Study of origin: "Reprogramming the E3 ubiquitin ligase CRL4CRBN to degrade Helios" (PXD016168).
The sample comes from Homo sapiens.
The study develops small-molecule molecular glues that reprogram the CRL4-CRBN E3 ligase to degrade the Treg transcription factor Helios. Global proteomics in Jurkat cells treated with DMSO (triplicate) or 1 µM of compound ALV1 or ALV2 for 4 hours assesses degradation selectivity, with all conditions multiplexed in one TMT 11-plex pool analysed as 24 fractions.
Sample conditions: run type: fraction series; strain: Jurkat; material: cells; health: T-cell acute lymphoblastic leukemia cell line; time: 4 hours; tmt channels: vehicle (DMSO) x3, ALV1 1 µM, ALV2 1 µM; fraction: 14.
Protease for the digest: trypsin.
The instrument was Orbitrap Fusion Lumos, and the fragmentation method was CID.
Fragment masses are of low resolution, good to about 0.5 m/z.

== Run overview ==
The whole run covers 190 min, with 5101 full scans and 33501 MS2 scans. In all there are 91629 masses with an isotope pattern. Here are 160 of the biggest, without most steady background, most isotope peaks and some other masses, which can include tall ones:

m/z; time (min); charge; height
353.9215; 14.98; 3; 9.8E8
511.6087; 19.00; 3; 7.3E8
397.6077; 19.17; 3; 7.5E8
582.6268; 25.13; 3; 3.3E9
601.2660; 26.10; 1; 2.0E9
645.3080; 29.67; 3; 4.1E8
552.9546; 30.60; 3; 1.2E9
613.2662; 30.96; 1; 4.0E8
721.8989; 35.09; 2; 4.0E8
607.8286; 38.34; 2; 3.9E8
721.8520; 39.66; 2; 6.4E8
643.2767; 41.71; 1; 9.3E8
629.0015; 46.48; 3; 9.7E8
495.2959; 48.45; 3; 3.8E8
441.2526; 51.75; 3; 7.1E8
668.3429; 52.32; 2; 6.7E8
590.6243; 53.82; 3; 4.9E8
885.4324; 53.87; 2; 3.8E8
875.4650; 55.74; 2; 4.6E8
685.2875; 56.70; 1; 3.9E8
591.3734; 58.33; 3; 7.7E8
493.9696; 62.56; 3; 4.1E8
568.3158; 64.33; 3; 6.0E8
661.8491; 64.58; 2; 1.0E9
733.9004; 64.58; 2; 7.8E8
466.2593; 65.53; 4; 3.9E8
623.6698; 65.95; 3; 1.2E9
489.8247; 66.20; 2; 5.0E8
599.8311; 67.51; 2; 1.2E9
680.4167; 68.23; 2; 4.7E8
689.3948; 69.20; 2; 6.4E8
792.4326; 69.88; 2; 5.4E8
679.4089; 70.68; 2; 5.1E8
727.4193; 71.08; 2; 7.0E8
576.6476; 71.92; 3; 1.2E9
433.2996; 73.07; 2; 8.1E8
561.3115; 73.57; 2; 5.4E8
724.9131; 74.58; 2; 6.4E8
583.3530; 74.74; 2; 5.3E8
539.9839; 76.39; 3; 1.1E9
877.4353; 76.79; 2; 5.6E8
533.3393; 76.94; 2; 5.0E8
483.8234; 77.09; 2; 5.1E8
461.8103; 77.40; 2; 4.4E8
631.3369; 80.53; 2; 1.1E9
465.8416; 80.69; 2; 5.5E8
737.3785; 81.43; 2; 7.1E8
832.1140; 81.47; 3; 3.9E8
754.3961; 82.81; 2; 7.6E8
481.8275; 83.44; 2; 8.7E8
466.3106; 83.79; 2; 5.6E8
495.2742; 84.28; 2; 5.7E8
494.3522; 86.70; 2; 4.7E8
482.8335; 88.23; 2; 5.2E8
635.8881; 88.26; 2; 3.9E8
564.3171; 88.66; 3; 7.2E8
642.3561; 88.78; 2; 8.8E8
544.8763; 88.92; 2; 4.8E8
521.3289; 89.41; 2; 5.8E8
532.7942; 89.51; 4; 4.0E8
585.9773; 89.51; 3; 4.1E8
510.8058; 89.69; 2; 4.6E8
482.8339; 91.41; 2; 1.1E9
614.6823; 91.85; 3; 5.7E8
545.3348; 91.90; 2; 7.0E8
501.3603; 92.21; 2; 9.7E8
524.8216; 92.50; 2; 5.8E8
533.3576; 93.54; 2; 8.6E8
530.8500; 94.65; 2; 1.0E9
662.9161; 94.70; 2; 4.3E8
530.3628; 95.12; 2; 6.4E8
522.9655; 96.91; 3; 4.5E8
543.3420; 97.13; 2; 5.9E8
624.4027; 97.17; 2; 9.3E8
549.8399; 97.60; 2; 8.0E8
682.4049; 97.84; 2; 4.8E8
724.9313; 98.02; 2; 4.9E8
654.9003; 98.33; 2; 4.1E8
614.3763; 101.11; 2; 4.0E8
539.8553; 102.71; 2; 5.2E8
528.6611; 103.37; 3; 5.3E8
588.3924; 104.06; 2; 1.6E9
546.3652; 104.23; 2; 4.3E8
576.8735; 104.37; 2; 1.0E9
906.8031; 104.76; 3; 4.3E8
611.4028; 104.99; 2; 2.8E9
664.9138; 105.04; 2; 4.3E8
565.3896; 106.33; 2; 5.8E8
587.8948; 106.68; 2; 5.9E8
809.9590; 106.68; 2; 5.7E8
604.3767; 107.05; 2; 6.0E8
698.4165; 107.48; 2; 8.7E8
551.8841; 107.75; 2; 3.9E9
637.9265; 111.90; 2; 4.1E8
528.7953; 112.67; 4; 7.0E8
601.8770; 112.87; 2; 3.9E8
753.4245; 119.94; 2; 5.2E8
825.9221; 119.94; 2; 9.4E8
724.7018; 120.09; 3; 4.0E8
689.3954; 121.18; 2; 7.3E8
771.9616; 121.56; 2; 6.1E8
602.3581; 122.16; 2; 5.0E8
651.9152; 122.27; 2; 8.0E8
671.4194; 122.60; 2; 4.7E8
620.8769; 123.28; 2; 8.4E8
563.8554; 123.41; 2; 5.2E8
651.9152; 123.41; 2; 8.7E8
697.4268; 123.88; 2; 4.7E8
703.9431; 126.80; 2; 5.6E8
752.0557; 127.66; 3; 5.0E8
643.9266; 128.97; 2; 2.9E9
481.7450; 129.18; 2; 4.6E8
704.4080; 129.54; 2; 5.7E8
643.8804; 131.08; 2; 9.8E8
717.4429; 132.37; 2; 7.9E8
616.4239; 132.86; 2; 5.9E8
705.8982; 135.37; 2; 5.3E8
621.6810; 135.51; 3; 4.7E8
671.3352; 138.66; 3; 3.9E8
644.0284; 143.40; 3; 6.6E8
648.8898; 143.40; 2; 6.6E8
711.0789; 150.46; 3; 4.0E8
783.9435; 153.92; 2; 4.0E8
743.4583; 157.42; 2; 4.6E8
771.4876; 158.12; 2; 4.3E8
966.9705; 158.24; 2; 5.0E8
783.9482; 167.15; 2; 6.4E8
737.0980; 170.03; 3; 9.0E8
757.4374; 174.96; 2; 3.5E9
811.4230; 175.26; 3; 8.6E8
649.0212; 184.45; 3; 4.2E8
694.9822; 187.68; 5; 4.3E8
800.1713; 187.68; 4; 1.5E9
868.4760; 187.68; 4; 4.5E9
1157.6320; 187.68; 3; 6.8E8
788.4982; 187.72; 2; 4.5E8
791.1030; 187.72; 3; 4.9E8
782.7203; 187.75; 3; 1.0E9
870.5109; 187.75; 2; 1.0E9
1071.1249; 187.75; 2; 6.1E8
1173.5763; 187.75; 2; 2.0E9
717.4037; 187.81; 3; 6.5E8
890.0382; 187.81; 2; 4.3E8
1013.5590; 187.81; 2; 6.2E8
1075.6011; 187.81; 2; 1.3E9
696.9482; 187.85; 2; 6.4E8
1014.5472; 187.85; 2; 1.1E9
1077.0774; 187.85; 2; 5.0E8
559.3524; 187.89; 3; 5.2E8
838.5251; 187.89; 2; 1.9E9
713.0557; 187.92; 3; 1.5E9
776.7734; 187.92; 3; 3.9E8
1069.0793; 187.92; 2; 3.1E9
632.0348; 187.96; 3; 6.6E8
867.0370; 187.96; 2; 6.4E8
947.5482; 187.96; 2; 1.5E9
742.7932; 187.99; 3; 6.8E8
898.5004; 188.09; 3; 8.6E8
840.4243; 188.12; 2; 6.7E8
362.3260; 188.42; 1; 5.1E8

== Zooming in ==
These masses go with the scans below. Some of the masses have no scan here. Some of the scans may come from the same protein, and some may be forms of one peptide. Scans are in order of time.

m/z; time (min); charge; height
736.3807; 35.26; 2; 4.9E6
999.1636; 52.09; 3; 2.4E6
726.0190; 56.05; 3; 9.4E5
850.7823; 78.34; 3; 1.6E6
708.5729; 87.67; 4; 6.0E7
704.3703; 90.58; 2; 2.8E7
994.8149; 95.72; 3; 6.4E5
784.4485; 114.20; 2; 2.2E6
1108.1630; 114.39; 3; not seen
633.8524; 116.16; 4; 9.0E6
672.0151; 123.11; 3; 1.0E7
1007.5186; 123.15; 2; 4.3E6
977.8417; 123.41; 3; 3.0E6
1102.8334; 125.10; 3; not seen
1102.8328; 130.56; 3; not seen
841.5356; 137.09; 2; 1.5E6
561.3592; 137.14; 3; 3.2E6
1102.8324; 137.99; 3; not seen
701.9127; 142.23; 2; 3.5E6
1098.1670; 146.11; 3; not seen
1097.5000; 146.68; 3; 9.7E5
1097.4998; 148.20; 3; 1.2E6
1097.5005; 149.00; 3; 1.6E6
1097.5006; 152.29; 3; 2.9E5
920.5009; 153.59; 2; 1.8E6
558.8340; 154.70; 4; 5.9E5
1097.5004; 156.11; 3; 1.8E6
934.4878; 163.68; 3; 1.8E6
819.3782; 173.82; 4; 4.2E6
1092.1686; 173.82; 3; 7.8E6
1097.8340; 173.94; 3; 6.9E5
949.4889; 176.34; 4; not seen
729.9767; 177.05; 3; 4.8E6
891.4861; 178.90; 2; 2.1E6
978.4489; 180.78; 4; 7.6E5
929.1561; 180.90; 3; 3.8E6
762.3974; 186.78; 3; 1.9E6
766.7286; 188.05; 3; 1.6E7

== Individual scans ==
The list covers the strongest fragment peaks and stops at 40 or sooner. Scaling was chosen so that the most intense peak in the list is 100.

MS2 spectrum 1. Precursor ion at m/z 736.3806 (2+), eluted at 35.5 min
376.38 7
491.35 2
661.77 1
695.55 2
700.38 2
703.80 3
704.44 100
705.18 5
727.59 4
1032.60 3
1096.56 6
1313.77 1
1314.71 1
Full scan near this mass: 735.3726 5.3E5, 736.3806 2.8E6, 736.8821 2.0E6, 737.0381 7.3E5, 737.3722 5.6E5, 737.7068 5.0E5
Shortlist:
- (tmt)-TM(ox)C(cam)LTEDK(tmt) | high
Peaks accounted for: 376.38 -> y1, 491.35 -> y2, 704.44 -> y4-NH3, 727.59 -> parent-H2O++, 1096.56 -> b7

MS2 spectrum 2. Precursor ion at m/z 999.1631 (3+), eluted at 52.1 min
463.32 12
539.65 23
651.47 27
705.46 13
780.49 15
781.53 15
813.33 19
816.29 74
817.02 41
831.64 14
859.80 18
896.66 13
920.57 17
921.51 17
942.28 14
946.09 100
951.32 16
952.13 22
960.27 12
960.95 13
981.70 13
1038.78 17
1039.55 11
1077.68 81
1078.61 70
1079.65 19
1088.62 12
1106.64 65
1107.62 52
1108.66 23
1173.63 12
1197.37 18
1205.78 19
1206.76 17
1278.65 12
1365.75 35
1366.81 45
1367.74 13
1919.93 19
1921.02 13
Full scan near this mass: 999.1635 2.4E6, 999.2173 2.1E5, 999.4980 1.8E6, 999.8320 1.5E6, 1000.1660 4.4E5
Shortlist:
- (tmt)-DTSATSQSVN(deam)GSPQAEQPSLESTSK(tmt) | moderate
Peaks accounted for: 463.32 -> y2, 539.65 -> y8++, 651.47 -> y4, 705.46 -> b5, 780.49 -> y5, 816.29 -> y13++, 831.64 -> b15++, 859.80 -> y14++, 920.57 -> b7, 951.32 -> b17-H2O++, 960.27 -> b17++, 1038.78 -> y18++, 1077.68 -> y8, 1078.61 -> y8 isotope, 1088.62 -> b9-H2O, 1106.64 -> b9, 1107.62 -> b9 isotope, 1205.78 -> y9, 1206.76 -> y9 isotope, 1278.65 -> b11, 1365.75 -> b12

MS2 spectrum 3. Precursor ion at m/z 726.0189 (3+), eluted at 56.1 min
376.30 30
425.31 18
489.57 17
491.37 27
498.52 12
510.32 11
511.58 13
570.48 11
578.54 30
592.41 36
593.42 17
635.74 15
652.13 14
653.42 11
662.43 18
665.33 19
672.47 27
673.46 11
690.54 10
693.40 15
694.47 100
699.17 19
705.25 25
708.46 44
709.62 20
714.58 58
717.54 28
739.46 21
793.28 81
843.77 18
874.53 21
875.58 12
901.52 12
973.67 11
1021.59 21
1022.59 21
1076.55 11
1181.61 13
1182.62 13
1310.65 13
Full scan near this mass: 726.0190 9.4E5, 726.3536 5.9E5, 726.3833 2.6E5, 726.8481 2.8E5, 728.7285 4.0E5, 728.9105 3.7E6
Shortlist:
- (tmt)-QSGGISDFC(cam)QQM(ox)TDK(tmt) | very high
Peaks accounted for: 376.30 -> y1, 491.37 -> y2, 498.52 -> y6++, 511.58 -> b8++, 578.54 -> y7++, 592.41 -> y3, 593.42 -> y3 isotope, 652.13 -> y8++, 672.47 -> b5, 673.46 -> b5 isotope, 739.46 -> y4, 793.28 -> b12++, 843.77 -> b13++, 874.53 -> b7, 875.58 -> b7 isotope, 1021.59 -> b8, 1181.61 -> b9

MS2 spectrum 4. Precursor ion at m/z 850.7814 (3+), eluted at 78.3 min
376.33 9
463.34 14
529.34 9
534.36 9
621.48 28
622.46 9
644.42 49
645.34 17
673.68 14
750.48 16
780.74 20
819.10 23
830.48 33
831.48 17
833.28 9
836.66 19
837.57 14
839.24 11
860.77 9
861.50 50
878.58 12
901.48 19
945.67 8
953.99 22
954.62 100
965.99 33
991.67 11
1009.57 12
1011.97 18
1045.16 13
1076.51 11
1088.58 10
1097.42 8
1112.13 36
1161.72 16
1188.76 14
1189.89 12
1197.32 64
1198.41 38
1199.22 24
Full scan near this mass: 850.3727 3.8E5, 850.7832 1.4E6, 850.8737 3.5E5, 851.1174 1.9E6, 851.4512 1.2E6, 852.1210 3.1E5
Shortlist:
- (tmt)-VAEDGETREETLLQESASK(tmt) | very high
Peaks accounted for: 376.33 -> y1, 463.34 -> y2, 529.34 -> b3, 534.36 -> y3, 621.48 -> y4, 622.46 -> y4 isotope, 644.42 -> b4, 645.34 -> b4 isotope, 673.68 -> b10++, 750.48 -> y5, 780.74 -> b12++, 830.48 -> b6, 831.48 -> b6 isotope, 878.58 -> y6, 953.99 -> y15++, 991.67 -> y7, 1011.97 -> y16++, 1076.51 -> y17++, 1188.76 -> y9-NH3, 1189.89 -> y9-NH3 isotope

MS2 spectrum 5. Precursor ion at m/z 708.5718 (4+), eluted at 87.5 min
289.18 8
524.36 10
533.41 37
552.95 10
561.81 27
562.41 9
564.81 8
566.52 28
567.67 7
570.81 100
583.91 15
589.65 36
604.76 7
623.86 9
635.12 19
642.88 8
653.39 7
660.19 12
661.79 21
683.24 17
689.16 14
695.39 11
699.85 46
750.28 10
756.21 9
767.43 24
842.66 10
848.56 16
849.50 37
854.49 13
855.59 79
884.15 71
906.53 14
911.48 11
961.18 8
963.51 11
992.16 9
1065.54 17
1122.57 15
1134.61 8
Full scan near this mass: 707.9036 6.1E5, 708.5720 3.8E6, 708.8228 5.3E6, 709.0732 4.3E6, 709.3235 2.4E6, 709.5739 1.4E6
Shortlist: unidentified

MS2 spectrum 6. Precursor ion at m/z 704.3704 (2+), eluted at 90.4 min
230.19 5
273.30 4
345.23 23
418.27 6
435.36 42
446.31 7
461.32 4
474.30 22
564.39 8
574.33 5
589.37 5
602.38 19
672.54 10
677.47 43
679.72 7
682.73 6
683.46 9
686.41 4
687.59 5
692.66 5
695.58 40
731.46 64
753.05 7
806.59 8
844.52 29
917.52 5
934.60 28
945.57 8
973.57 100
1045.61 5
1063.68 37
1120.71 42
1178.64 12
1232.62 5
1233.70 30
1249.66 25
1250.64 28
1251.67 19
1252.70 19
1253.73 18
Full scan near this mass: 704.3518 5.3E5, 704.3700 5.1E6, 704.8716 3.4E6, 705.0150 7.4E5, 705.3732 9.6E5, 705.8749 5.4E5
Shortlist:
- (tmt)-DEQEIEFLR | very high
Peaks accounted for: 345.23 -> b1, 418.27 -> y3-NH3, 435.36 -> y3, 446.31 -> a2, 474.30 -> b2, 564.39 -> y4, 574.33 -> a3, 602.38 -> b3, 677.47 -> y5, 695.58 -> parent-H2O++, 731.46 -> b4, 806.59 -> y6, 844.52 -> b5, 917.52 -> y7-NH3, 934.60 -> y7, 945.57 -> a6, 973.57 -> b6, 1045.61 -> y8-H2O, 1063.68 -> y8, 1120.71 -> b7, 1233.70 -> b8

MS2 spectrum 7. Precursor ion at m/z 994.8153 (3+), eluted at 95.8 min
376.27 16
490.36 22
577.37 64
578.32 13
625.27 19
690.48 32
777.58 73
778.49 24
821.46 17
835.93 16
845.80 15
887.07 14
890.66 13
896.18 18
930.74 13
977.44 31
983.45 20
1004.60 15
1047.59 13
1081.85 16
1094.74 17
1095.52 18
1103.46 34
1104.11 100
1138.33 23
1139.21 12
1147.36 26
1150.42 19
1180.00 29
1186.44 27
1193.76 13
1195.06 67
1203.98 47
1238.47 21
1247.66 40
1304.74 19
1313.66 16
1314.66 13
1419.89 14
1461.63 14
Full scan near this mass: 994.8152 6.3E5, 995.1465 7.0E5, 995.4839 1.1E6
Shortlist:
- HQDDEPVNSQYFQTTSTNLSLSNK(tmt) | very high
Peaks accounted for: 376.27 -> y1, 490.36 -> y2, 577.37 -> y3, 578.32 -> y3 isotope, 625.27 -> b5, 690.48 -> y4, 777.58 -> y5, 778.49 -> y5 isotope, 821.46 -> b7, 835.93 -> y13++, 845.80 -> b14++, 887.07 -> b15-H2O++, 890.66 -> y6, 896.18 -> b15++, 1004.60 -> y7, 1081.85 -> y17++, 1094.74 -> b19-H2O++, 1103.46 -> b19++, 1147.36 -> b20++, 1150.42 -> b10, 1180.00 -> y19++, 1203.98 -> b21++, 1313.66 -> b11, 1314.66 -> b11 isotope

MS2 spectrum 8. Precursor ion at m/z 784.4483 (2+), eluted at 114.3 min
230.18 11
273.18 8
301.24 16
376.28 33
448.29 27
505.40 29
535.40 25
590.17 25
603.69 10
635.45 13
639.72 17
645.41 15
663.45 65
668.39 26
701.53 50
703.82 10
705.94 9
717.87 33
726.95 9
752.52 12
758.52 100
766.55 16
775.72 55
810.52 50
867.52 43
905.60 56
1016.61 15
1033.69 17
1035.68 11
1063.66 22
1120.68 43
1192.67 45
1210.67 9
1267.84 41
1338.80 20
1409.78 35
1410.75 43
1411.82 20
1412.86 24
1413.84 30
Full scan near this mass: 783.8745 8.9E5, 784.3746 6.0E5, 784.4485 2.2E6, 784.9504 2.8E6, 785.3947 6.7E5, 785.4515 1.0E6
Shortlist:
- (tmt)-AFSQFGPVEK(tmt) | very high
Peaks accounted for: 273.18 -> a1, 301.24 -> b1, 376.28 -> y1, 448.29 -> b2, 505.40 -> y2, 535.40 -> b3, 635.45 -> a4, 645.41 -> b4-H2O, 663.45 -> b4, 701.53 -> y4, 758.52 -> y5, 775.72 -> parent-H2O++, 810.52 -> b5, 867.52 -> b6, 905.60 -> y6, 1016.61 -> y7-NH3, 1033.69 -> y7, 1035.68 -> a8, 1063.66 -> b8, 1120.68 -> y8, 1192.67 -> b9, 1267.84 -> y9

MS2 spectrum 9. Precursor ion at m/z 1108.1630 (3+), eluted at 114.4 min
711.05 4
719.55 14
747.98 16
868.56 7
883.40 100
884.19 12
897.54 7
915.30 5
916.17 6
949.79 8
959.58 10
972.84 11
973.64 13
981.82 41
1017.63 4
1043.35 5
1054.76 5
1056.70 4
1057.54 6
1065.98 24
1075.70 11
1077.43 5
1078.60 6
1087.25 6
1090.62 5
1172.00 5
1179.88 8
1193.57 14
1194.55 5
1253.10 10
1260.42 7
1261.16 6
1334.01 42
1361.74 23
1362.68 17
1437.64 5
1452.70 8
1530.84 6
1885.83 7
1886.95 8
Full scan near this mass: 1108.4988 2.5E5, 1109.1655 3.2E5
Shortlist:
- (tmt)-GAINMGDAFSPAPAGNQGPPPMMGM(diox)NM(ox)NNR | very low
- (tmt)-GAINMGDAFSPAPAGNQGPPPM(ox)MGM(diox)NMNNR | very low
- (tmt)-GAINMGDAFSPAPAGNQGPPPMM(ox)GM(diox)NMNNR | very low
Peaks accounted for, taking the likeliest candidate: 719.55 -> y12++, 747.98 -> y13++, 897.54 -> y16++, 959.58 -> b8, 972.84 -> y18-NH3++ or y18-H2O++, 981.82 -> y18++, 1078.60 -> a9, 1193.57 -> b10, 1194.55 -> b10 isotope, 1361.74 -> b12, 1362.68 -> b12 isotope, 1437.64 -> y12, 1885.83 -> b18, 1886.95 -> b18 isotope

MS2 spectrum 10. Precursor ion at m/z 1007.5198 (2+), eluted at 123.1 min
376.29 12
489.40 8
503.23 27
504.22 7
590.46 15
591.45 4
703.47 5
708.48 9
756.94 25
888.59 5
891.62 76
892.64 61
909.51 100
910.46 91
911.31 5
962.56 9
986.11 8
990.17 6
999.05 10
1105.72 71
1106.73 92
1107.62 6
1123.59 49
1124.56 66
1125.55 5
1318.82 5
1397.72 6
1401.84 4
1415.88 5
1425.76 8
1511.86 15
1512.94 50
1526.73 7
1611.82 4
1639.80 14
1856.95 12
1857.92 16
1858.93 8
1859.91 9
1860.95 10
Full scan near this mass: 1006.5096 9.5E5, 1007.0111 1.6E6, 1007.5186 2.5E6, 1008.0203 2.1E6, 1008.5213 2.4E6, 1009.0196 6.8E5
Shortlist:
- (ac)-SC(cam)GRPPPDVDGMITLK(tmt) | high
Peaks accounted for: 376.29 -> y1, 489.40 -> y2, 503.23 -> b4, 504.22 -> b4 isotope, 590.46 -> y3, 591.45 -> y3 isotope, 703.47 -> y4, 891.62 -> y6, 909.51 -> b8, 1105.72 -> y8, 1123.59 -> b10, 1397.72 -> y11-NH3, 1511.86 -> y12

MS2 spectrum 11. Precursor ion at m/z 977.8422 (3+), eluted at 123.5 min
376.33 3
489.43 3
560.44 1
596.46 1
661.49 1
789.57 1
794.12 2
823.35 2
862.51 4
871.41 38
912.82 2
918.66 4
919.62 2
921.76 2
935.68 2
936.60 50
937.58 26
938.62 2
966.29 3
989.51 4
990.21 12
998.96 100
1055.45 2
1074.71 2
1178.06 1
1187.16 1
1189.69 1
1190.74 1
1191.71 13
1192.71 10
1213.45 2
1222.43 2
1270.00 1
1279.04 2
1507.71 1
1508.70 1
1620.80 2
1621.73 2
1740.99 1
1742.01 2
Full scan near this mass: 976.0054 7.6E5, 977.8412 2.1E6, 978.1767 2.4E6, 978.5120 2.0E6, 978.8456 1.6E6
Shortlist:
- (tmt)-NFSSGTIPGTPGPNGEDGVEQTAIK(tmt) | very high
Peaks accounted for: 376.33 -> y1, 489.43 -> y2, 661.49 -> y4, 789.57 -> y5, 823.35 -> b6, 871.41 -> y15++, 918.66 -> y6, 921.76 -> y16++, 936.60 -> b7, 937.58 -> b7 isotope, 989.51 -> y18-H2O++, 998.96 -> y18++, 1074.71 -> y8, 1189.69 -> y9, 1190.74 -> y9 isotope, 1191.71 -> b10, 1192.71 -> b10 isotope, 1279.04 -> b24++, 1740.99 -> y15

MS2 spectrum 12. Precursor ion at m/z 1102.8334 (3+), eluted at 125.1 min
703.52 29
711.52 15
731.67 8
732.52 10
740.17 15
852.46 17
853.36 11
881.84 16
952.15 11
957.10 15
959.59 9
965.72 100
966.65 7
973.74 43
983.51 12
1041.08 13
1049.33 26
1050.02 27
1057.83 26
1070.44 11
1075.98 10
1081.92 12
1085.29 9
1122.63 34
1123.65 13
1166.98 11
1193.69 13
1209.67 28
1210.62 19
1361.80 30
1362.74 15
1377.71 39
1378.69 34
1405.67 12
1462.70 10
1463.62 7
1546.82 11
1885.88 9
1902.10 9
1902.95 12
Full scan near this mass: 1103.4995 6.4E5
Shortlist:
- (tmt)-GAINM(ox)GDAFSPAPAGNQGPPPMMGMNM(ox)NNR | low
- (tmt)-GAINM(ox)GDAFSPAPAGNQGPPPMMGM(ox)NMNNR | low
- (tmt)-GAINM(ox)GDAFSPAPAGNQGPPPMM(ox)GMNMNNR | very low
Peaks accounted for, taking the likeliest candidate: 703.52 -> y12++, 731.67 -> y13++, 732.52 -> b5, 852.46 -> y7, 853.36 -> y7 isotope, 881.84 -> y16++, 965.72 -> y18++, 983.51 -> y8, 1122.63 -> b9, 1123.65 -> b9 isotope, 1166.98 -> y22++, 1209.67 -> b10, 1210.62 -> b10 isotope, 1361.80 -> y26++, 1377.71 -> b12, 1378.69 -> b12 isotope, 1405.67 -> y12, 1462.70 -> y13, 1463.62 -> y13 isotope, 1902.10 -> b18, 1902.95 -> b18 isotope

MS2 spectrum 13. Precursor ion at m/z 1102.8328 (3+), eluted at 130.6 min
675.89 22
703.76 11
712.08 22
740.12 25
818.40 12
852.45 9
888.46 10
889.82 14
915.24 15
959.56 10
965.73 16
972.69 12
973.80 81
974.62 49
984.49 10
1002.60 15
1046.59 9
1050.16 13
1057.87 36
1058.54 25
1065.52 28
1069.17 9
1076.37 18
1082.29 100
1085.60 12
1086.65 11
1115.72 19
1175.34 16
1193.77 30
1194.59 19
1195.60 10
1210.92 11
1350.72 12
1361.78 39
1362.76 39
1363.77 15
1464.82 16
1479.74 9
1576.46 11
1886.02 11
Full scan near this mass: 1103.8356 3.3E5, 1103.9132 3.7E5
Shortlist:
- (tmt)-GAINMGDAFSPAPAGNQGPPPM(ox)MGM(ox)NMNNR | very low
- (tmt)-GAINMGDAFSPAPAGNQGPPPM(ox)MGMNM(ox)NNR | very low
- (tmt)-GAINMGDAFSPAPAGNQGPPPMM(ox)GM(ox)NMNNR | very low
- (tmt)-GAINMGDAFSPAPAGNQGPPPMM(ox)GMNM(ox)NNR | very low
Peaks accounted for, taking the likeliest candidate: 740.12 -> y13++, 852.45 -> y7, 888.46 -> b7, 889.82 -> y16++, 915.24 -> b17++, 959.56 -> b8, 973.80 -> y18++, 1057.87 -> y20++, 1193.77 -> b10, 1194.59 -> b10 isotope, 1361.78 -> y26++ or b12, 1886.02 -> b18

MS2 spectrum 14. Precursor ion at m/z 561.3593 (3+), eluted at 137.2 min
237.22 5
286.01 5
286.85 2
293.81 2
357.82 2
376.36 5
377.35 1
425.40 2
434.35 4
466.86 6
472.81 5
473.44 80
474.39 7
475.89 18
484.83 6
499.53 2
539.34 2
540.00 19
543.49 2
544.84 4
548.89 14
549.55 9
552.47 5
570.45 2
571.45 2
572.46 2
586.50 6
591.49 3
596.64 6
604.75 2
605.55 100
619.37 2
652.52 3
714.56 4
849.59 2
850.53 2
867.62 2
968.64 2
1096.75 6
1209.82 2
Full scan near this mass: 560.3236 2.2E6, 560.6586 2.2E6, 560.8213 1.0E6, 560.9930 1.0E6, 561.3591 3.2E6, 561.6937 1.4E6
Shortlist:
- (tmt)-PVILNTTQIPK(tmt) | high
Peaks accounted for: 237.22 -> y2++, 376.36 -> y1, 377.35 -> y1 isotope, 434.35 -> b6++, 473.44 -> y2, 474.39 -> y2 isotope, 475.89 -> b7-H2O++, 484.83 -> b7++, 540.00 -> b8-H2O++, 548.89 -> b8++, 586.50 -> y3, 596.64 -> b9-H2O++, 605.55 -> b9++, 652.52 -> b4, 714.56 -> y4, 849.59 -> b6-H2O, 867.62 -> b6, 968.64 -> b7, 1096.75 -> b8, 1209.82 -> b9

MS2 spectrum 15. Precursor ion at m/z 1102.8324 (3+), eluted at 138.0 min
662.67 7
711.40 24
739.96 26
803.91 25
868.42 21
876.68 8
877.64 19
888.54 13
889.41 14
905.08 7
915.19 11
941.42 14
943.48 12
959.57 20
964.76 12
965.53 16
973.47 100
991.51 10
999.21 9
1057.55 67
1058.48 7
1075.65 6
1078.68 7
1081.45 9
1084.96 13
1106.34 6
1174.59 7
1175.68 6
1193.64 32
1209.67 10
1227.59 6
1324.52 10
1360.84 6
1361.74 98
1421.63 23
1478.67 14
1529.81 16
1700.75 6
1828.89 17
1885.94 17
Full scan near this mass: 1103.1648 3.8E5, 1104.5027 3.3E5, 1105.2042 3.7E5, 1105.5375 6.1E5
Shortlist:
- (tmt)-GAINMGDAFSPAPAGNQGPPPMMGM(ox)NM(ox)NNR | moderate
- (tmt)-GAINMGDAFSPAPAGNQGPPPMM(ox)GM(ox)NMNNR | very low
- (tmt)-GAINMGDAFSPAPAGNQGPPPMM(ox)GMNM(ox)NNR | very low
Peaks accounted for, taking the likeliest candidate: 662.67 -> y11++, 711.40 -> y12++, 739.96 -> y13++, 803.91 -> y14++, 868.42 -> y7, 888.54 -> b7, 889.41 -> y16++, 915.19 -> b17++, 943.48 -> b18++, 959.57 -> b8, 973.47 -> y18++, 1057.55 -> y20++, 1078.68 -> a9, 1174.59 -> y22++, 1193.64 -> b10, 1227.59 -> y10, 1324.52 -> y11, 1361.74 -> b12 or y26++, 1421.63 -> y12, 1478.67 -> y13, 1529.81 -> b14, 1700.75 -> b16, 1828.89 -> b17, 1885.94 -> b18

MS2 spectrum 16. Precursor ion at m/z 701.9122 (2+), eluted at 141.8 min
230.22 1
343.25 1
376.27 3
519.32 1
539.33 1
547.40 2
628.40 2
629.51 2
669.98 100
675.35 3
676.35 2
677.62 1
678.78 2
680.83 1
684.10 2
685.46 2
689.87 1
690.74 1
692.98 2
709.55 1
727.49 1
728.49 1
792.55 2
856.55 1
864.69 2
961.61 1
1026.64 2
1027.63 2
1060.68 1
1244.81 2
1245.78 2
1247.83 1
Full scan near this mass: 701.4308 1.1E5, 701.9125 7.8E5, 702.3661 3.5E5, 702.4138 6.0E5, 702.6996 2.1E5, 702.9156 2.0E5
Shortlist:
- (tmt)-FGIM(ox)GLYK(tmt) | high
Peaks accounted for: 376.27 -> y1, 692.98 -> parent-H2O++, 1026.64 -> y7

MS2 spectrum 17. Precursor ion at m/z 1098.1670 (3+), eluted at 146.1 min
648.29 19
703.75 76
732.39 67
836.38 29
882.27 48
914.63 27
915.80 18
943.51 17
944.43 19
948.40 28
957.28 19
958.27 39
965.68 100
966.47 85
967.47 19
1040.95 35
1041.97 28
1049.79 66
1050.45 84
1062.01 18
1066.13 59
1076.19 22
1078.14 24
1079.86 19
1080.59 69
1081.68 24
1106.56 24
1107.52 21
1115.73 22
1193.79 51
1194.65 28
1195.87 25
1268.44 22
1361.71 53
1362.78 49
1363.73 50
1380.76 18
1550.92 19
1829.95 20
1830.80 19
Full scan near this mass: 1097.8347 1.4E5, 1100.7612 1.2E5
Shortlist:
- (tmt)-GAINMGDAFSPAPAGNQGPPPM(ox)MGMNMNNR isolated at M+2 | very low
- (tmt)-GAINMGDAFSPAPAGNQGPPPMM(ox)GMNMNNR isolated at M+2 | very low
Peaks accounted for, taking the likeliest candidate: 648.29 -> y5, 836.38 -> y7, 943.51 -> b18++, 965.68 -> y18++, 1040.95 -> b20++, 1049.79 -> y20++, 1106.56 -> b9, 1193.79 -> b10, 1194.65 -> b10 isotope, 1361.71 -> b12, 1362.78 -> b12 isotope

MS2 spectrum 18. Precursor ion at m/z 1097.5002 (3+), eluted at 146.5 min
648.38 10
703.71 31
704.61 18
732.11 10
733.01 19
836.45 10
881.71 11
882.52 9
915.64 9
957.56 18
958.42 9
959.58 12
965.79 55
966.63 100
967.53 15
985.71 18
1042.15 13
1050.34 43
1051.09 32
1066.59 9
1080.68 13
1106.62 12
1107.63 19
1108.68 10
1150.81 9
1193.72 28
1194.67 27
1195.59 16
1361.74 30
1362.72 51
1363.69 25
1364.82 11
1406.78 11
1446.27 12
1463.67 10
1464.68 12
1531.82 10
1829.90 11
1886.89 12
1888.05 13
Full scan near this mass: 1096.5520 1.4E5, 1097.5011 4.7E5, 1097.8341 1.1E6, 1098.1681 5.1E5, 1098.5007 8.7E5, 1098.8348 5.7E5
Shortlist:
- (tmt)-GAINMGDAFSPAPAGNQGPPPM(ox)MGMNMNNR | moderate
- (tmt)-GAINMGDAFSPAPAGNQGPPPMM(ox)GMNMNNR | very low
Peaks accounted for, taking the likeliest candidate: 648.38 -> y5, 703.71 -> y12++, 732.11 -> y13++, 836.45 -> y7, 881.71 -> y16++, 959.58 -> b8, 965.79 -> y18++, 1106.62 -> b9, 1193.72 -> b10, 1361.74 -> b12

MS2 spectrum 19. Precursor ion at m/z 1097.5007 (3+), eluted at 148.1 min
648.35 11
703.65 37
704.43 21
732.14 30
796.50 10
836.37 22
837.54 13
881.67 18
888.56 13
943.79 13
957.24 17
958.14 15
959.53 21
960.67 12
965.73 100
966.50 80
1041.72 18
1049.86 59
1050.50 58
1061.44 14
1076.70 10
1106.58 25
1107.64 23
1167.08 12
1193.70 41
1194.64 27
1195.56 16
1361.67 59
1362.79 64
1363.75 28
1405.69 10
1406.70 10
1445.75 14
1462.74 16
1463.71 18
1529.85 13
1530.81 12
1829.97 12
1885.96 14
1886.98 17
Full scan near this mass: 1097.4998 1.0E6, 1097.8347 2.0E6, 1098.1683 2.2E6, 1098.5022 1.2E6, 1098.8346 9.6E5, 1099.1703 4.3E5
Shortlist:
- (tmt)-GAINMGDAFSPAPAGNQGPPPMM(ox)GMNMNNR | low
- (tmt)-GAINMGDAFSPAPAGNQGPPPM(ox)MGMNMNNR | low
Peaks accounted for, taking the likeliest candidate: 648.35 -> y5, 703.65 -> y12++, 732.14 -> y13++, 836.37 -> y7, 837.54 -> y7 isotope, 881.67 -> y16++, 888.56 -> b7, 943.79 -> b18++, 959.53 -> b8, 960.67 -> b8 isotope, 965.73 -> y18++, 1049.86 -> y20++, 1106.58 -> b9, 1193.70 -> b10, 1194.64 -> b10 isotope, 1361.67 -> b12, 1405.69 -> y12, 1406.70 -> y12 isotope, 1462.74 -> y13, 1463.71 -> y13 isotope, 1529.85 -> b14, 1530.81 -> b14 isotope, 1885.96 -> b18, 1886.98 -> b18 isotope

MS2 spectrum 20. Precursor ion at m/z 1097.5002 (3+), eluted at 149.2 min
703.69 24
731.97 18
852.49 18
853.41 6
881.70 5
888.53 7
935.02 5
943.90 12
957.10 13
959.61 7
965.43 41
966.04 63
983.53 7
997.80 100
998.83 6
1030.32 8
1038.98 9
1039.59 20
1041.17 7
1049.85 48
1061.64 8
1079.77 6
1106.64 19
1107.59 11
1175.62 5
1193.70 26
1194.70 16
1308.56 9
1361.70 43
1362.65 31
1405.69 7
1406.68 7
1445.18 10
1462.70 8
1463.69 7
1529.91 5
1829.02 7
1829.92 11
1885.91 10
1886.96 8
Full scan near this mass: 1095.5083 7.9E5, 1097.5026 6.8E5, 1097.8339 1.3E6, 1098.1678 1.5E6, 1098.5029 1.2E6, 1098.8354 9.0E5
Shortlist:
- (tmt)-GAINMGDAFSPAPAGNQGPPPMMGM(ox)NMNNR | low
- (tmt)-GAINMGDAFSPAPAGNQGPPPMMGMNM(ox)NNR | low
- (tmt)-GAINMGDAFSPAPAGNQGPPPMM(ox)GMNMNNR | very low
Peaks accounted for, taking the likeliest candidate: 703.69 -> y12++, 731.97 -> y13++, 852.49 -> y7, 853.41 -> y7 isotope, 881.70 -> y16++, 888.53 -> b7, 943.90 -> b18++, 959.61 -> b8, 965.43 -> y18++ or y8-H2O, 983.53 -> y8, 1049.85 -> y20++, 1106.64 -> b9, 1107.59 -> b9 isotope, 1175.62 -> b10-H2O, 1193.70 -> b10, 1194.70 -> b10 isotope, 1308.56 -> y11, 1361.70 -> b12, 1362.65 -> b12 isotope, 1405.69 -> y12, 1406.68 -> y12 isotope, 1462.70 -> y13, 1463.69 -> y13 isotope, 1529.91 -> b14, 1829.02 -> b17, 1885.91 -> b18, 1886.96 -> b18 isotope

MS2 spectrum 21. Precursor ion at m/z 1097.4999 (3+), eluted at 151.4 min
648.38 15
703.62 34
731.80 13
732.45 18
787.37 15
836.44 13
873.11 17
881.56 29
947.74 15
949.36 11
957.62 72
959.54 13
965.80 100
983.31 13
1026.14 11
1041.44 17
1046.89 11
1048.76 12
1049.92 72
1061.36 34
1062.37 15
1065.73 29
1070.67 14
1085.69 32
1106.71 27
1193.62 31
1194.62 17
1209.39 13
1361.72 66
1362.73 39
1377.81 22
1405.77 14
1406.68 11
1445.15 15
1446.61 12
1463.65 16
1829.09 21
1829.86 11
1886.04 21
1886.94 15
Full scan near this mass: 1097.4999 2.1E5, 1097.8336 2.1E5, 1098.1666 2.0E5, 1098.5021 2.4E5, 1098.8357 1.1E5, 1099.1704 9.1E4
Shortlist:
- (tmt)-GAINMGDAFSPAPAGNQGPPPMM(ox)GMNMNNR | low
- (tmt)-GAINMGDAFSPAPAGNQGPPPM(ox)MGMNMNNR | very low
- (tmt)-GAINMGDAFSPAPAGNQGPPPMMGM(ox)NMNNR | very low
Peaks accounted for, taking the likeliest candidate: 648.38 -> y5, 703.62 -> y12++, 836.44 -> y7, 881.56 -> y16++, 959.54 -> b8, 965.80 -> y18++, 983.31 -> y8 or b19-H2O++, 1049.92 -> y20++, 1106.71 -> b9, 1193.62 -> b10 or y10-H2O, 1361.72 -> b12, 1362.73 -> b12 isotope, 1405.77 -> y12, 1406.68 -> y12 isotope, 1829.09 -> b17, 1886.04 -> b18, 1886.94 -> b18 isotope

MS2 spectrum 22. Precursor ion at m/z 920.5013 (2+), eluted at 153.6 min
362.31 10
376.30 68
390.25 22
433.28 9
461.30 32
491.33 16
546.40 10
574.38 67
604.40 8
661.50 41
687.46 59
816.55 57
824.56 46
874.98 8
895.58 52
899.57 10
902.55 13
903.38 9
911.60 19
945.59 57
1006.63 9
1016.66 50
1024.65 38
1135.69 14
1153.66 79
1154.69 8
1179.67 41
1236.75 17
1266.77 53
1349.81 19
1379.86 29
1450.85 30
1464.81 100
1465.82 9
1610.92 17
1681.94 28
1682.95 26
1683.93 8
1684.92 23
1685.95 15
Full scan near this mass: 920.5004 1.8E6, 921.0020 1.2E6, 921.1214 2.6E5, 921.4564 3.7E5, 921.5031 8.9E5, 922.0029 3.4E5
Shortlist:
- (tmt)-C(cam)ALIEEAYGLDK(tmt) | very high
Peaks accounted for: 362.31 -> a1, 376.30 -> y1, 390.25 -> b1, 433.28 -> a2, 461.30 -> b2, 491.33 -> y2, 546.40 -> a3, 574.38 -> b3, 604.40 -> y3, 661.50 -> y4, 687.46 -> b4, 816.55 -> b5, 824.56 -> y5, 895.58 -> y6, 911.60 -> parent-H2O++, 945.59 -> b6, 1006.63 -> y7-H2O, 1016.66 -> b7, 1024.65 -> y7, 1135.69 -> y8-H2O, 1153.66 -> y8, 1154.69 -> y8 isotope, 1179.67 -> b8, 1236.75 -> b9, 1266.77 -> y9, 1349.81 -> b10, 1379.86 -> y10, 1450.85 -> y11, 1464.81 -> b11, 1465.82 -> b11 isotope

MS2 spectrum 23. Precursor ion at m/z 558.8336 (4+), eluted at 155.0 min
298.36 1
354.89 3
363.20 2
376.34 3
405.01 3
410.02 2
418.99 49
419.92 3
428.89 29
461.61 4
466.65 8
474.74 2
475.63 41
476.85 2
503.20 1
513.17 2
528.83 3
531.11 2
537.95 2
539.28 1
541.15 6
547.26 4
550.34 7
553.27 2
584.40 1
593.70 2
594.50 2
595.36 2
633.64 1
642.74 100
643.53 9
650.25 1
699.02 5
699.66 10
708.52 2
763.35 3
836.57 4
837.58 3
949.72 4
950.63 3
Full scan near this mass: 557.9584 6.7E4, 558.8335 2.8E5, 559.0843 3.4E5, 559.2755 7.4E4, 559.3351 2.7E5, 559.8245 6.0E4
Shortlist:
- (tmt)-HLDLQLPSLRPEDLK(tmt) | very high
Peaks accounted for: 354.89 -> b4++, 376.34 -> y1, 418.99 -> b5++, 428.89 -> y9+++, 466.65 -> y10+++, 475.63 -> b6++, 550.34 -> y7++, 595.36 -> b3, 642.74 -> y9++, 699.02 -> y10++, 763.35 -> y11++, 836.57 -> b5, 837.58 -> b5 isotope, 949.72 -> b6

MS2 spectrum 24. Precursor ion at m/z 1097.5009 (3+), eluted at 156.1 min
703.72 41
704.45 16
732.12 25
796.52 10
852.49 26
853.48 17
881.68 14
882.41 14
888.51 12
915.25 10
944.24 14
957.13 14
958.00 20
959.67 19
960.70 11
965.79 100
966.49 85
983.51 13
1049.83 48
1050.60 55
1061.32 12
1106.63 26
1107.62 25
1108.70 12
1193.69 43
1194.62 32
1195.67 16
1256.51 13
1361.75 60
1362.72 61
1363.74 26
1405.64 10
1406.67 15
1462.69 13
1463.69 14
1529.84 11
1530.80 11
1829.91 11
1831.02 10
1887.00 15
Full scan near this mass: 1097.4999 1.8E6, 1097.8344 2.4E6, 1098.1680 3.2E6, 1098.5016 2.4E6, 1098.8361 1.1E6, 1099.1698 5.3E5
Shortlist:
- (tmt)-GAINMGDAFSPAPAGNQGPPPMMGM(ox)NMNNR | low
- (tmt)-GAINMGDAFSPAPAGNQGPPPMMGMNM(ox)NNR | very low
- (tmt)-GAINMGDAFSPAPAGNQGPPPMM(ox)GMNMNNR | very low
Peaks accounted for, taking the likeliest candidate: 703.72 -> y12++, 732.12 -> y13++, 852.49 -> y7, 853.48 -> y7 isotope, 881.68 -> y16++, 888.51 -> b7, 915.25 -> b17++, 959.67 -> b8, 960.70 -> b8 isotope, 965.79 -> y18++, 966.49 -> y8-NH3, 983.51 -> y8, 1049.83 -> y20++, 1106.63 -> b9, 1193.69 -> b10, 1194.62 -> b10 isotope, 1361.75 -> b12, 1362.72 -> b12 isotope, 1405.64 -> y12, 1462.69 -> y13, 1463.69 -> y13 isotope, 1529.84 -> b14, 1530.80 -> b14 isotope

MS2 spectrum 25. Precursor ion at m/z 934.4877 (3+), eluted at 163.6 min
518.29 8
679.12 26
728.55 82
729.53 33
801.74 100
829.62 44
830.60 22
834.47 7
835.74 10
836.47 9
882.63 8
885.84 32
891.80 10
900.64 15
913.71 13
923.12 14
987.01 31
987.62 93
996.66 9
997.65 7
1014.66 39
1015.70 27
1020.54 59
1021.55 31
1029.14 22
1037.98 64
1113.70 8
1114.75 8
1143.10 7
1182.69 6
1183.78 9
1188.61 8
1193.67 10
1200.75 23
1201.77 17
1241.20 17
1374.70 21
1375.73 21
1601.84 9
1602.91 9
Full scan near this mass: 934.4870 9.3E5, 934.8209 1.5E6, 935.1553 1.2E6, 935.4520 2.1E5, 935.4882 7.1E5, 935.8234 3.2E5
Shortlist:
- (tmt)-QM(ox)NTNWPASVQVSVNATPLTIER | very high
Peaks accounted for: 518.29 -> y4, 728.55 -> y6, 729.53 -> y6 isotope, 801.74 -> b12++, 829.62 -> y7, 830.60 -> y7 isotope, 834.47 -> b5, 882.63 -> y8-H2O or y17-H2O++, 885.84 -> b14-H2O++, 891.80 -> y17++, 900.64 -> y8, 987.01 -> b16++, 996.66 -> y9-H2O, 1014.66 -> y9, 1015.70 -> y9 isotope, 1020.54 -> b6, 1021.55 -> b6 isotope, 1037.98 -> b17++, 1113.70 -> y10, 1182.69 -> y11-H2O, 1188.61 -> b8, 1200.75 -> y11, 1201.77 -> y11 isotope, 1374.70 -> b10, 1375.73 -> b10 isotope, 1601.84 -> b12, 1602.91 -> b12 isotope

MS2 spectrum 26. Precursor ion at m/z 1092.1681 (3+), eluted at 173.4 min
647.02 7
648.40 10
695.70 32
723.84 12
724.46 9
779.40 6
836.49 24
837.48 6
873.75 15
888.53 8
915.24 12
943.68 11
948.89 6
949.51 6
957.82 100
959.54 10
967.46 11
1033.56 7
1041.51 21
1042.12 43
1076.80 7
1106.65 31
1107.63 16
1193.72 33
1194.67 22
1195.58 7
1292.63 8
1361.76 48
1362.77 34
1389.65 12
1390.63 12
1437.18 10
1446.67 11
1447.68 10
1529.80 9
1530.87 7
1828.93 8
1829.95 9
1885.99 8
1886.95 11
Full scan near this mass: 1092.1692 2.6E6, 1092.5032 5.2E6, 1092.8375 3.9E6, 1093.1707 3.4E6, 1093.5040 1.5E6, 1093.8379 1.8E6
Shortlist:
- (tmt)-GAINMGDAFSPAPAGNQGPPPMMGMNMNNR | high
Peaks accounted for: 647.02 -> y11++, 648.40 -> y5, 695.70 -> y12++, 723.84 -> y13++, 779.40 -> y6, 836.49 -> y7, 837.48 -> y7 isotope, 873.75 -> y16++, 888.53 -> b7, 915.24 -> b17++, 943.68 -> b18++, 949.51 -> y8-H2O, 957.82 -> y18++, 959.54 -> b8, 967.46 -> y8, 1041.51 -> y20++, 1106.65 -> b9, 1107.63 -> b9 isotope, 1193.72 -> b10, 1194.67 -> b10 isotope, 1195.58 -> y10, 1292.63 -> y11, 1361.76 -> b12, 1362.77 -> b12 isotope, 1389.65 -> y12, 1390.63 -> y12 isotope, 1446.67 -> y13, 1447.68 -> y13 isotope, 1529.80 -> b14, 1530.87 -> b14 isotope, 1828.93 -> b17, 1829.95 -> b17 isotope, 1885.99 -> b18, 1886.95 -> b18 isotope

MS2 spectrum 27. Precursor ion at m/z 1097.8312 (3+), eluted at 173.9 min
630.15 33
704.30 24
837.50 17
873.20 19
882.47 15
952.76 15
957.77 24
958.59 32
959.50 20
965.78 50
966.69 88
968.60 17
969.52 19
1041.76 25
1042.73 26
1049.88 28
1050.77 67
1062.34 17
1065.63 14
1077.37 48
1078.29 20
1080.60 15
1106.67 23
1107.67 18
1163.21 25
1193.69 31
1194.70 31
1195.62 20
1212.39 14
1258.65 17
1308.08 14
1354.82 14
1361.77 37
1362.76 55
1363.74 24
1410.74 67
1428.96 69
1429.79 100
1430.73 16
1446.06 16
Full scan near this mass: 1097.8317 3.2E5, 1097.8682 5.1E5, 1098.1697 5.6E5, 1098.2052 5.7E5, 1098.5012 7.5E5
Shortlist:
- (tmt)-GAINMGDAFSPAPAGNQGPPPM(ox)MGMN(deam)MNNR | very low
- (tmt)-GAINMGDAFSPAPAGNQGPPPM(ox)MGMNMNN(deam)R | very low
- (tmt)-GAINMGDAFSPAPAGNQGPPPMM(ox)GMN(deam)MNNR | very low
- (tmt)-GAINMGDAFSPAPAGNQGPPPM(ox)MGMNMN(deam)NR | very low
Peaks accounted for, taking the likeliest candidate: 837.50 -> y7, 965.78 -> y18++, 968.60 -> y8, 1049.88 -> y20++, 1106.67 -> b9, 1107.67 -> b9 isotope, 1193.69 -> b10, 1212.39 -> y10, 1361.77 -> b12

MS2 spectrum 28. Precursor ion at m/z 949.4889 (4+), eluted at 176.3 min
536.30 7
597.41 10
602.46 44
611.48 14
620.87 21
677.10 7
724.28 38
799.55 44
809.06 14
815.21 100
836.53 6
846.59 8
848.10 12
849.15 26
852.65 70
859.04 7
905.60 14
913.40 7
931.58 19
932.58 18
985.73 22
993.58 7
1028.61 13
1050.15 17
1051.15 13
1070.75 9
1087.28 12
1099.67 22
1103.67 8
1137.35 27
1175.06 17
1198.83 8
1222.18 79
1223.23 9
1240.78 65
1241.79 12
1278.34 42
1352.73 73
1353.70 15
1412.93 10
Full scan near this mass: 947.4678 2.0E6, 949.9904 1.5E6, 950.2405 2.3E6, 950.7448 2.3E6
Shortlist:
- NSALTVQDVGHVMPGGMMC(cam)IVK(tmt)PDGPPQLC(cam)K(tmt) | very high
Peaks accounted for: 536.30 -> y2, 611.48 -> b12++, 620.87 -> y9++, 677.10 -> b13++, 799.55 -> y10++, 815.21 -> y18+++, 848.10 -> b17++, 849.15 -> y11++, 852.65 -> b22+++, 859.04 -> y19+++, 905.60 -> y12++, 913.40 -> b18++, 985.73 -> b10 or y13++, 993.58 -> b19++, 1028.61 -> y7, 1050.15 -> b20++, 1070.75 -> y25+++, 1099.67 -> b21++, 1103.67 -> y26+++, 1175.06 -> y28+++, 1198.83 -> y29+++, 1222.18 -> y18++, 1240.78 -> y9, 1241.79 -> y9 isotope, 1278.34 -> b22++, 1352.73 -> b13, 1353.70 -> b13 isotope, 1412.93 -> b25++

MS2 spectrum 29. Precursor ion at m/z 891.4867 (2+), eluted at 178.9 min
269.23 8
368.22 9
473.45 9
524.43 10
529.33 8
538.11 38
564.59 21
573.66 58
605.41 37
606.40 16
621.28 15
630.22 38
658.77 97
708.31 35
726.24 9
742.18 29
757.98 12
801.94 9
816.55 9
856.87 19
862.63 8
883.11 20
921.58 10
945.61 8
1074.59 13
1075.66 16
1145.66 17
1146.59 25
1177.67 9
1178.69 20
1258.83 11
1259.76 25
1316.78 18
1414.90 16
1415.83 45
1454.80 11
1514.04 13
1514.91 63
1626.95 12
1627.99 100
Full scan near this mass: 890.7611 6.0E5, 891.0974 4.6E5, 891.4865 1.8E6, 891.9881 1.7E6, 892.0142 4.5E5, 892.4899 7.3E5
Shortlist:
- (tmt)-VFEPNEEALGVVLH | very high
Peaks accounted for: 269.23 -> y2, 368.22 -> y3, 524.43 -> y5, 605.41 -> b3, 606.40 -> b3 isotope, 708.31 -> y7, 816.55 -> b5, 945.61 -> b6, 1074.59 -> b7, 1145.66 -> b8, 1177.67 -> y11, 1258.83 -> b9, 1414.90 -> b11, 1514.04 -> b12, 1626.95 -> b13

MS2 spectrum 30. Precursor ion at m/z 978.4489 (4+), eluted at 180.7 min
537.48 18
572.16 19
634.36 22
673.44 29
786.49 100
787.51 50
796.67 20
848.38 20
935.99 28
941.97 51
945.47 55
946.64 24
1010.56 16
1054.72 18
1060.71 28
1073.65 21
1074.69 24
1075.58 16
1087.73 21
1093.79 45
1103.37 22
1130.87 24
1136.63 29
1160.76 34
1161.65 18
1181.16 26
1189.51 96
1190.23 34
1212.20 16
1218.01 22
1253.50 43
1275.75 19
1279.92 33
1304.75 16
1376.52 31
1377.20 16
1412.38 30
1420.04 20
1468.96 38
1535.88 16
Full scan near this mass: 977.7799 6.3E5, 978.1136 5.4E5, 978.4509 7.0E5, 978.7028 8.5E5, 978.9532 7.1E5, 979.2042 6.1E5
Shortlist:
- (tmt)-DNLTLWTSDMQGDGEEQN(deam)K(tmt)EALQDVEDENQ | very low
- (tmt)-DNLTLWTSDMQGDGEEQNK(tmt)EALQ(deam)DVEDENQ | very low
- (tmt)-DNLTLWTSDMQGDGEEQNK(tmt)EALQDVEDEN(deam)Q | very low
- (tmt)-DNLTLWTSDMQGDGEEQ(deam)NK(tmt)EALQDVEDENQ | very low
Peaks accounted for, taking the likeliest candidate: 537.48 -> b7++, 634.36 -> y5, 673.44 -> b4, 786.49 -> b5, 787.51 -> b5 isotope, 796.67 -> b12++, 848.38 -> y7, 945.47 -> y14++, 1073.65 -> b7, 1074.69 -> y16++, 1103.37 -> y17++, 1160.76 -> y18++ or b8, 1189.51 -> y19++, 1253.50 -> y20++, 1275.75 -> b9, 1376.52 -> b20++ or y22++, 1420.04 -> y23++

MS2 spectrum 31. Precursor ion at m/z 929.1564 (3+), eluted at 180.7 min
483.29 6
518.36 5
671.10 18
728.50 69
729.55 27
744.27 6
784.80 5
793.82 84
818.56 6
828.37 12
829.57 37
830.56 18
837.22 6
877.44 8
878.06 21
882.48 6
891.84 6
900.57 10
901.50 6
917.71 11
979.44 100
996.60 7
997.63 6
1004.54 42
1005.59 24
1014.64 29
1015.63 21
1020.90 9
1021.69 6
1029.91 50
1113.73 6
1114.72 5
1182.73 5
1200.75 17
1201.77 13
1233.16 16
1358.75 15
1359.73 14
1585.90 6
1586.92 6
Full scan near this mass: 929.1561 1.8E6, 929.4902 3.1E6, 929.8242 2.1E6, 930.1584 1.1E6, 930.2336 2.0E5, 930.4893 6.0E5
Compared with scan 25, the neutral mass is about 15.99 Da lighter. Shared peaks include that scan's y4, y6, y7, y8, y9, y10, y11 and y17++. Moved by the same mass, divided by the ion's charge: scan 25's b5 to 818.56, b6 to 1004.54, b10 to 1358.75, b12 to 1585.90, b12++ to 793.82.
Shortlist:
- (tmt)-QMNTNWPASVQVSVNATPLTIER | high
Peaks accounted for: 518.36 -> y4, 728.50 -> y6, 729.55 -> y6 isotope, 744.27 -> b11++, 793.82 -> b12++, 818.56 -> b5, 829.57 -> y7, 830.56 -> y7 isotope, 837.22 -> b13++, 877.44 -> b14-H2O++, 891.84 -> y17++, 900.57 -> y8, 901.50 -> y8 isotope, 979.44 -> b16++, 996.60 -> y9-H2O, 1004.54 -> b6, 1005.59 -> b6 isotope, 1014.64 -> y9, 1015.63 -> y9 isotope, 1029.91 -> b17++, 1113.73 -> y10, 1114.72 -> y10 isotope, 1182.73 -> y11-H2O, 1200.75 -> y11, 1201.77 -> y11 isotope, 1358.75 -> b10, 1359.73 -> b10 isotope, 1585.90 -> b12, 1586.92 -> b12 isotope

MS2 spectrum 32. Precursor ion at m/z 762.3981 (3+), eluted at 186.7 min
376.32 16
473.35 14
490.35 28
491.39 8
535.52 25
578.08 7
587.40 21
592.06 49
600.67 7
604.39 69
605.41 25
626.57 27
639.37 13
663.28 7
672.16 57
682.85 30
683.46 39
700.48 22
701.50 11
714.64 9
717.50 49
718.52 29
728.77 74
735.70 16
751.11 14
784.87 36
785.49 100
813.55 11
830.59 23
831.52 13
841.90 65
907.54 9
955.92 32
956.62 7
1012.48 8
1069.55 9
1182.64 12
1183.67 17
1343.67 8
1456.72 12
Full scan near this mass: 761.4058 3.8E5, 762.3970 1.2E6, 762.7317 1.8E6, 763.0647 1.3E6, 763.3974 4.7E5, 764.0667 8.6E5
Shortlist:
- (tmt)-MDYPEM(ox)GLC(cam)IIINNK(tmt) | moderate
- (tmt)-M(ox)DYPEMGLC(cam)IIINNK(tmt) | very low
Peaks accounted for, taking the likeliest candidate: 376.32 -> y1, 473.35 -> y2-NH3, 490.35 -> y2, 491.39 -> y2 isotope, 535.52 -> b7++, 587.40 -> y3-NH3, 592.06 -> b8++, 600.67 -> y8-NH3++, 604.39 -> y3, 605.41 -> y3 isotope, 639.37 -> b3, 672.16 -> b9++, 700.48 -> y4-NH3, 701.50 -> y4-NH3 isotope, 717.50 -> y4, 718.52 -> y4 isotope, 728.77 -> b10++, 784.87 -> b11++, 813.55 -> y5-NH3, 830.59 -> y5, 831.52 -> y5 isotope, 841.90 -> b12++, 955.92 -> b14++, 1012.48 -> b6, 1069.55 -> b7, 1182.64 -> b8

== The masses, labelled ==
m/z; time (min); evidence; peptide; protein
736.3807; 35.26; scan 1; (tmt)-TM(ox)C(cam)LTEDK(tmt); ZC3HC1
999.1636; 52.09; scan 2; (tmt)-DTSATSQSVN(deam)GSPQAEQPSLESTSK(tmt) (uncertain); ZC3HC1, if the peptide is right
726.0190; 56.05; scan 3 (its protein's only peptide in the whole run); (tmt)-QSGGISDFC(cam)QQM(ox)TDK(tmt); BACH1 (rests on one peptide)
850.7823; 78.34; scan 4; (tmt)-VAEDGETREETLLQESASK(tmt); BICD1
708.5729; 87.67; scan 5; unknown; -
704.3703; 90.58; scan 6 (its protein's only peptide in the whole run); (tmt)-DEQEIEFLR; JAKMIP1 (rests on one peptide)
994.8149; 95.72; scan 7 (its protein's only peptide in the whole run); HQDDEPVNSQYFQTTSTNLSLSNK(tmt); RADX (rests on one peptide)
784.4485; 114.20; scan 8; (tmt)-AFSQFGPVEK(tmt); PSPC1
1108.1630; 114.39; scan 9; (tmt)-GAINMGDAFSPAPAGNQGPPPMMGM(diox)NM(ox)NNR (only a guess); PSPC1, if the peptide is right
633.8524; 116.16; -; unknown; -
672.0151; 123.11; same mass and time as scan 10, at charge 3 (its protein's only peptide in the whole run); (ac)-SC(cam)GRPPPDVDGMITLK(tmt); SRSF8 (rests on one peptide)
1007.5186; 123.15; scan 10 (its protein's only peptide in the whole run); (ac)-SC(cam)GRPPPDVDGMITLK(tmt); SRSF8 (rests on one peptide)
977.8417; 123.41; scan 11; (tmt)-NFSSGTIPGTPGPNGEDGVEQTAIK(tmt); ZMIZ2
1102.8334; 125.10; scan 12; (tmt)-GAINM(ox)GDAFSPAPAGNQGPPPMMGMNM(ox)NNR (site uncertain); PSPC1
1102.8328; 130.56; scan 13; (tmt)-GAINMGDAFSPAPAGNQGPPPM(ox)MGM(ox)NMNNR (only a guess); PSPC1, if the peptide is right
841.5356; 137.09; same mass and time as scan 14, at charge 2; (tmt)-PVILNTTQIPK(tmt); -
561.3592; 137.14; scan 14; (tmt)-PVILNTTQIPK(tmt); -
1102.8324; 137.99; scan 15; (tmt)-GAINMGDAFSPAPAGNQGPPPMMGM(ox)NM(ox)NNR (uncertain); PSPC1, if the peptide is right
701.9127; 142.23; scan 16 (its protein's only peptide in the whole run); (tmt)-FGIM(ox)GLYK(tmt); SLC25A17 (rests on one peptide)
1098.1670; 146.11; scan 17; (tmt)-GAINMGDAFSPAPAGNQGPPPM(ox)MGMNMNNR isolated at M+2 (only a guess); PSPC1, if the peptide is right
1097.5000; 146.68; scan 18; (tmt)-GAINMGDAFSPAPAGNQGPPPM(ox)MGMNMNNR (site uncertain); PSPC1
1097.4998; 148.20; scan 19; (tmt)-GAINMGDAFSPAPAGNQGPPPMM(ox)GMNMNNR (site uncertain); PSPC1
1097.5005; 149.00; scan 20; (tmt)-GAINMGDAFSPAPAGNQGPPPMMGM(ox)NMNNR (site uncertain); PSPC1
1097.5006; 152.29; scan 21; (tmt)-GAINMGDAFSPAPAGNQGPPPMM(ox)GMNMNNR (site uncertain); PSPC1
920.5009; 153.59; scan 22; (tmt)-C(cam)ALIEEAYGLDK(tmt); KPNA1 (or a close relative)
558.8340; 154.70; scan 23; (tmt)-HLDLQLPSLRPEDLK(tmt); ZC3HC1
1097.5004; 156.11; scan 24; (tmt)-GAINMGDAFSPAPAGNQGPPPMMGM(ox)NMNNR (site uncertain); PSPC1
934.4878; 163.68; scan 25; (tmt)-QM(ox)NTNWPASVQVSVNATPLTIER; ZMIZ2 (or a close relative)
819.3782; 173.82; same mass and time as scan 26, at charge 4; (tmt)-GAINMGDAFSPAPAGNQGPPPMMGMNMNNR; PSPC1
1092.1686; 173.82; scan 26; (tmt)-GAINMGDAFSPAPAGNQGPPPMMGMNMNNR; PSPC1
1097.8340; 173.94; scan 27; (tmt)-GAINMGDAFSPAPAGNQGPPPM(ox)MGMN(deam)MNNR (only a guess); PSPC1, if the peptide is right
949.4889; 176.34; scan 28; NSALTVQDVGHVMPGGMMC(cam)IVK(tmt)PDGPPQLC(cam)K(tmt); DIP2B
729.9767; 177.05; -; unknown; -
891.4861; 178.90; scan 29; (tmt)-VFEPNEEALGVVLH; TIMM44
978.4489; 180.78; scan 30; (tmt)-DNLTLWTSDMQGDGEEQN(deam)K(tmt)EALQDVEDENQ (only a guess); YWHAE, if the peptide is right
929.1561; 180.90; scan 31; (tmt)-QMNTNWPASVQVSVNATPLTIER; ZMIZ2 (or a close relative)
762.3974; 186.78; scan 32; (tmt)-MDYPEM(ox)GLC(cam)IIINNK(tmt) (site uncertain); CASP3
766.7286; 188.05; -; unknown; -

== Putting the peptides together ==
- Scans 1 and 23: 2 peptides of Zinc finger C3HC-type protein 1 (ZC3HC1, Q86WB0). These scans cover residues 191-213 of its 502 residues. Scan 2 may belong here too.
- Scans 8, 12, 18, 19, 20, 21, 24 and 26: 2 peptides of Paraspeckle component 1 (PSPC1, Q8WXF1). These scans cover residues 175-184 and 400-429 of its 523 residues. Scans 9, 13, 15, 17 and 27 may belong here too.
- Scans 11, 25 and 31: 2 peptides of Zinc finger MIZ domain-containing protein 2 (ZMIZ2, Q8NF64). These scans cover residues 478-500 and 571-595 of its 920 residues. 1 of the peptides could also come from a close relative.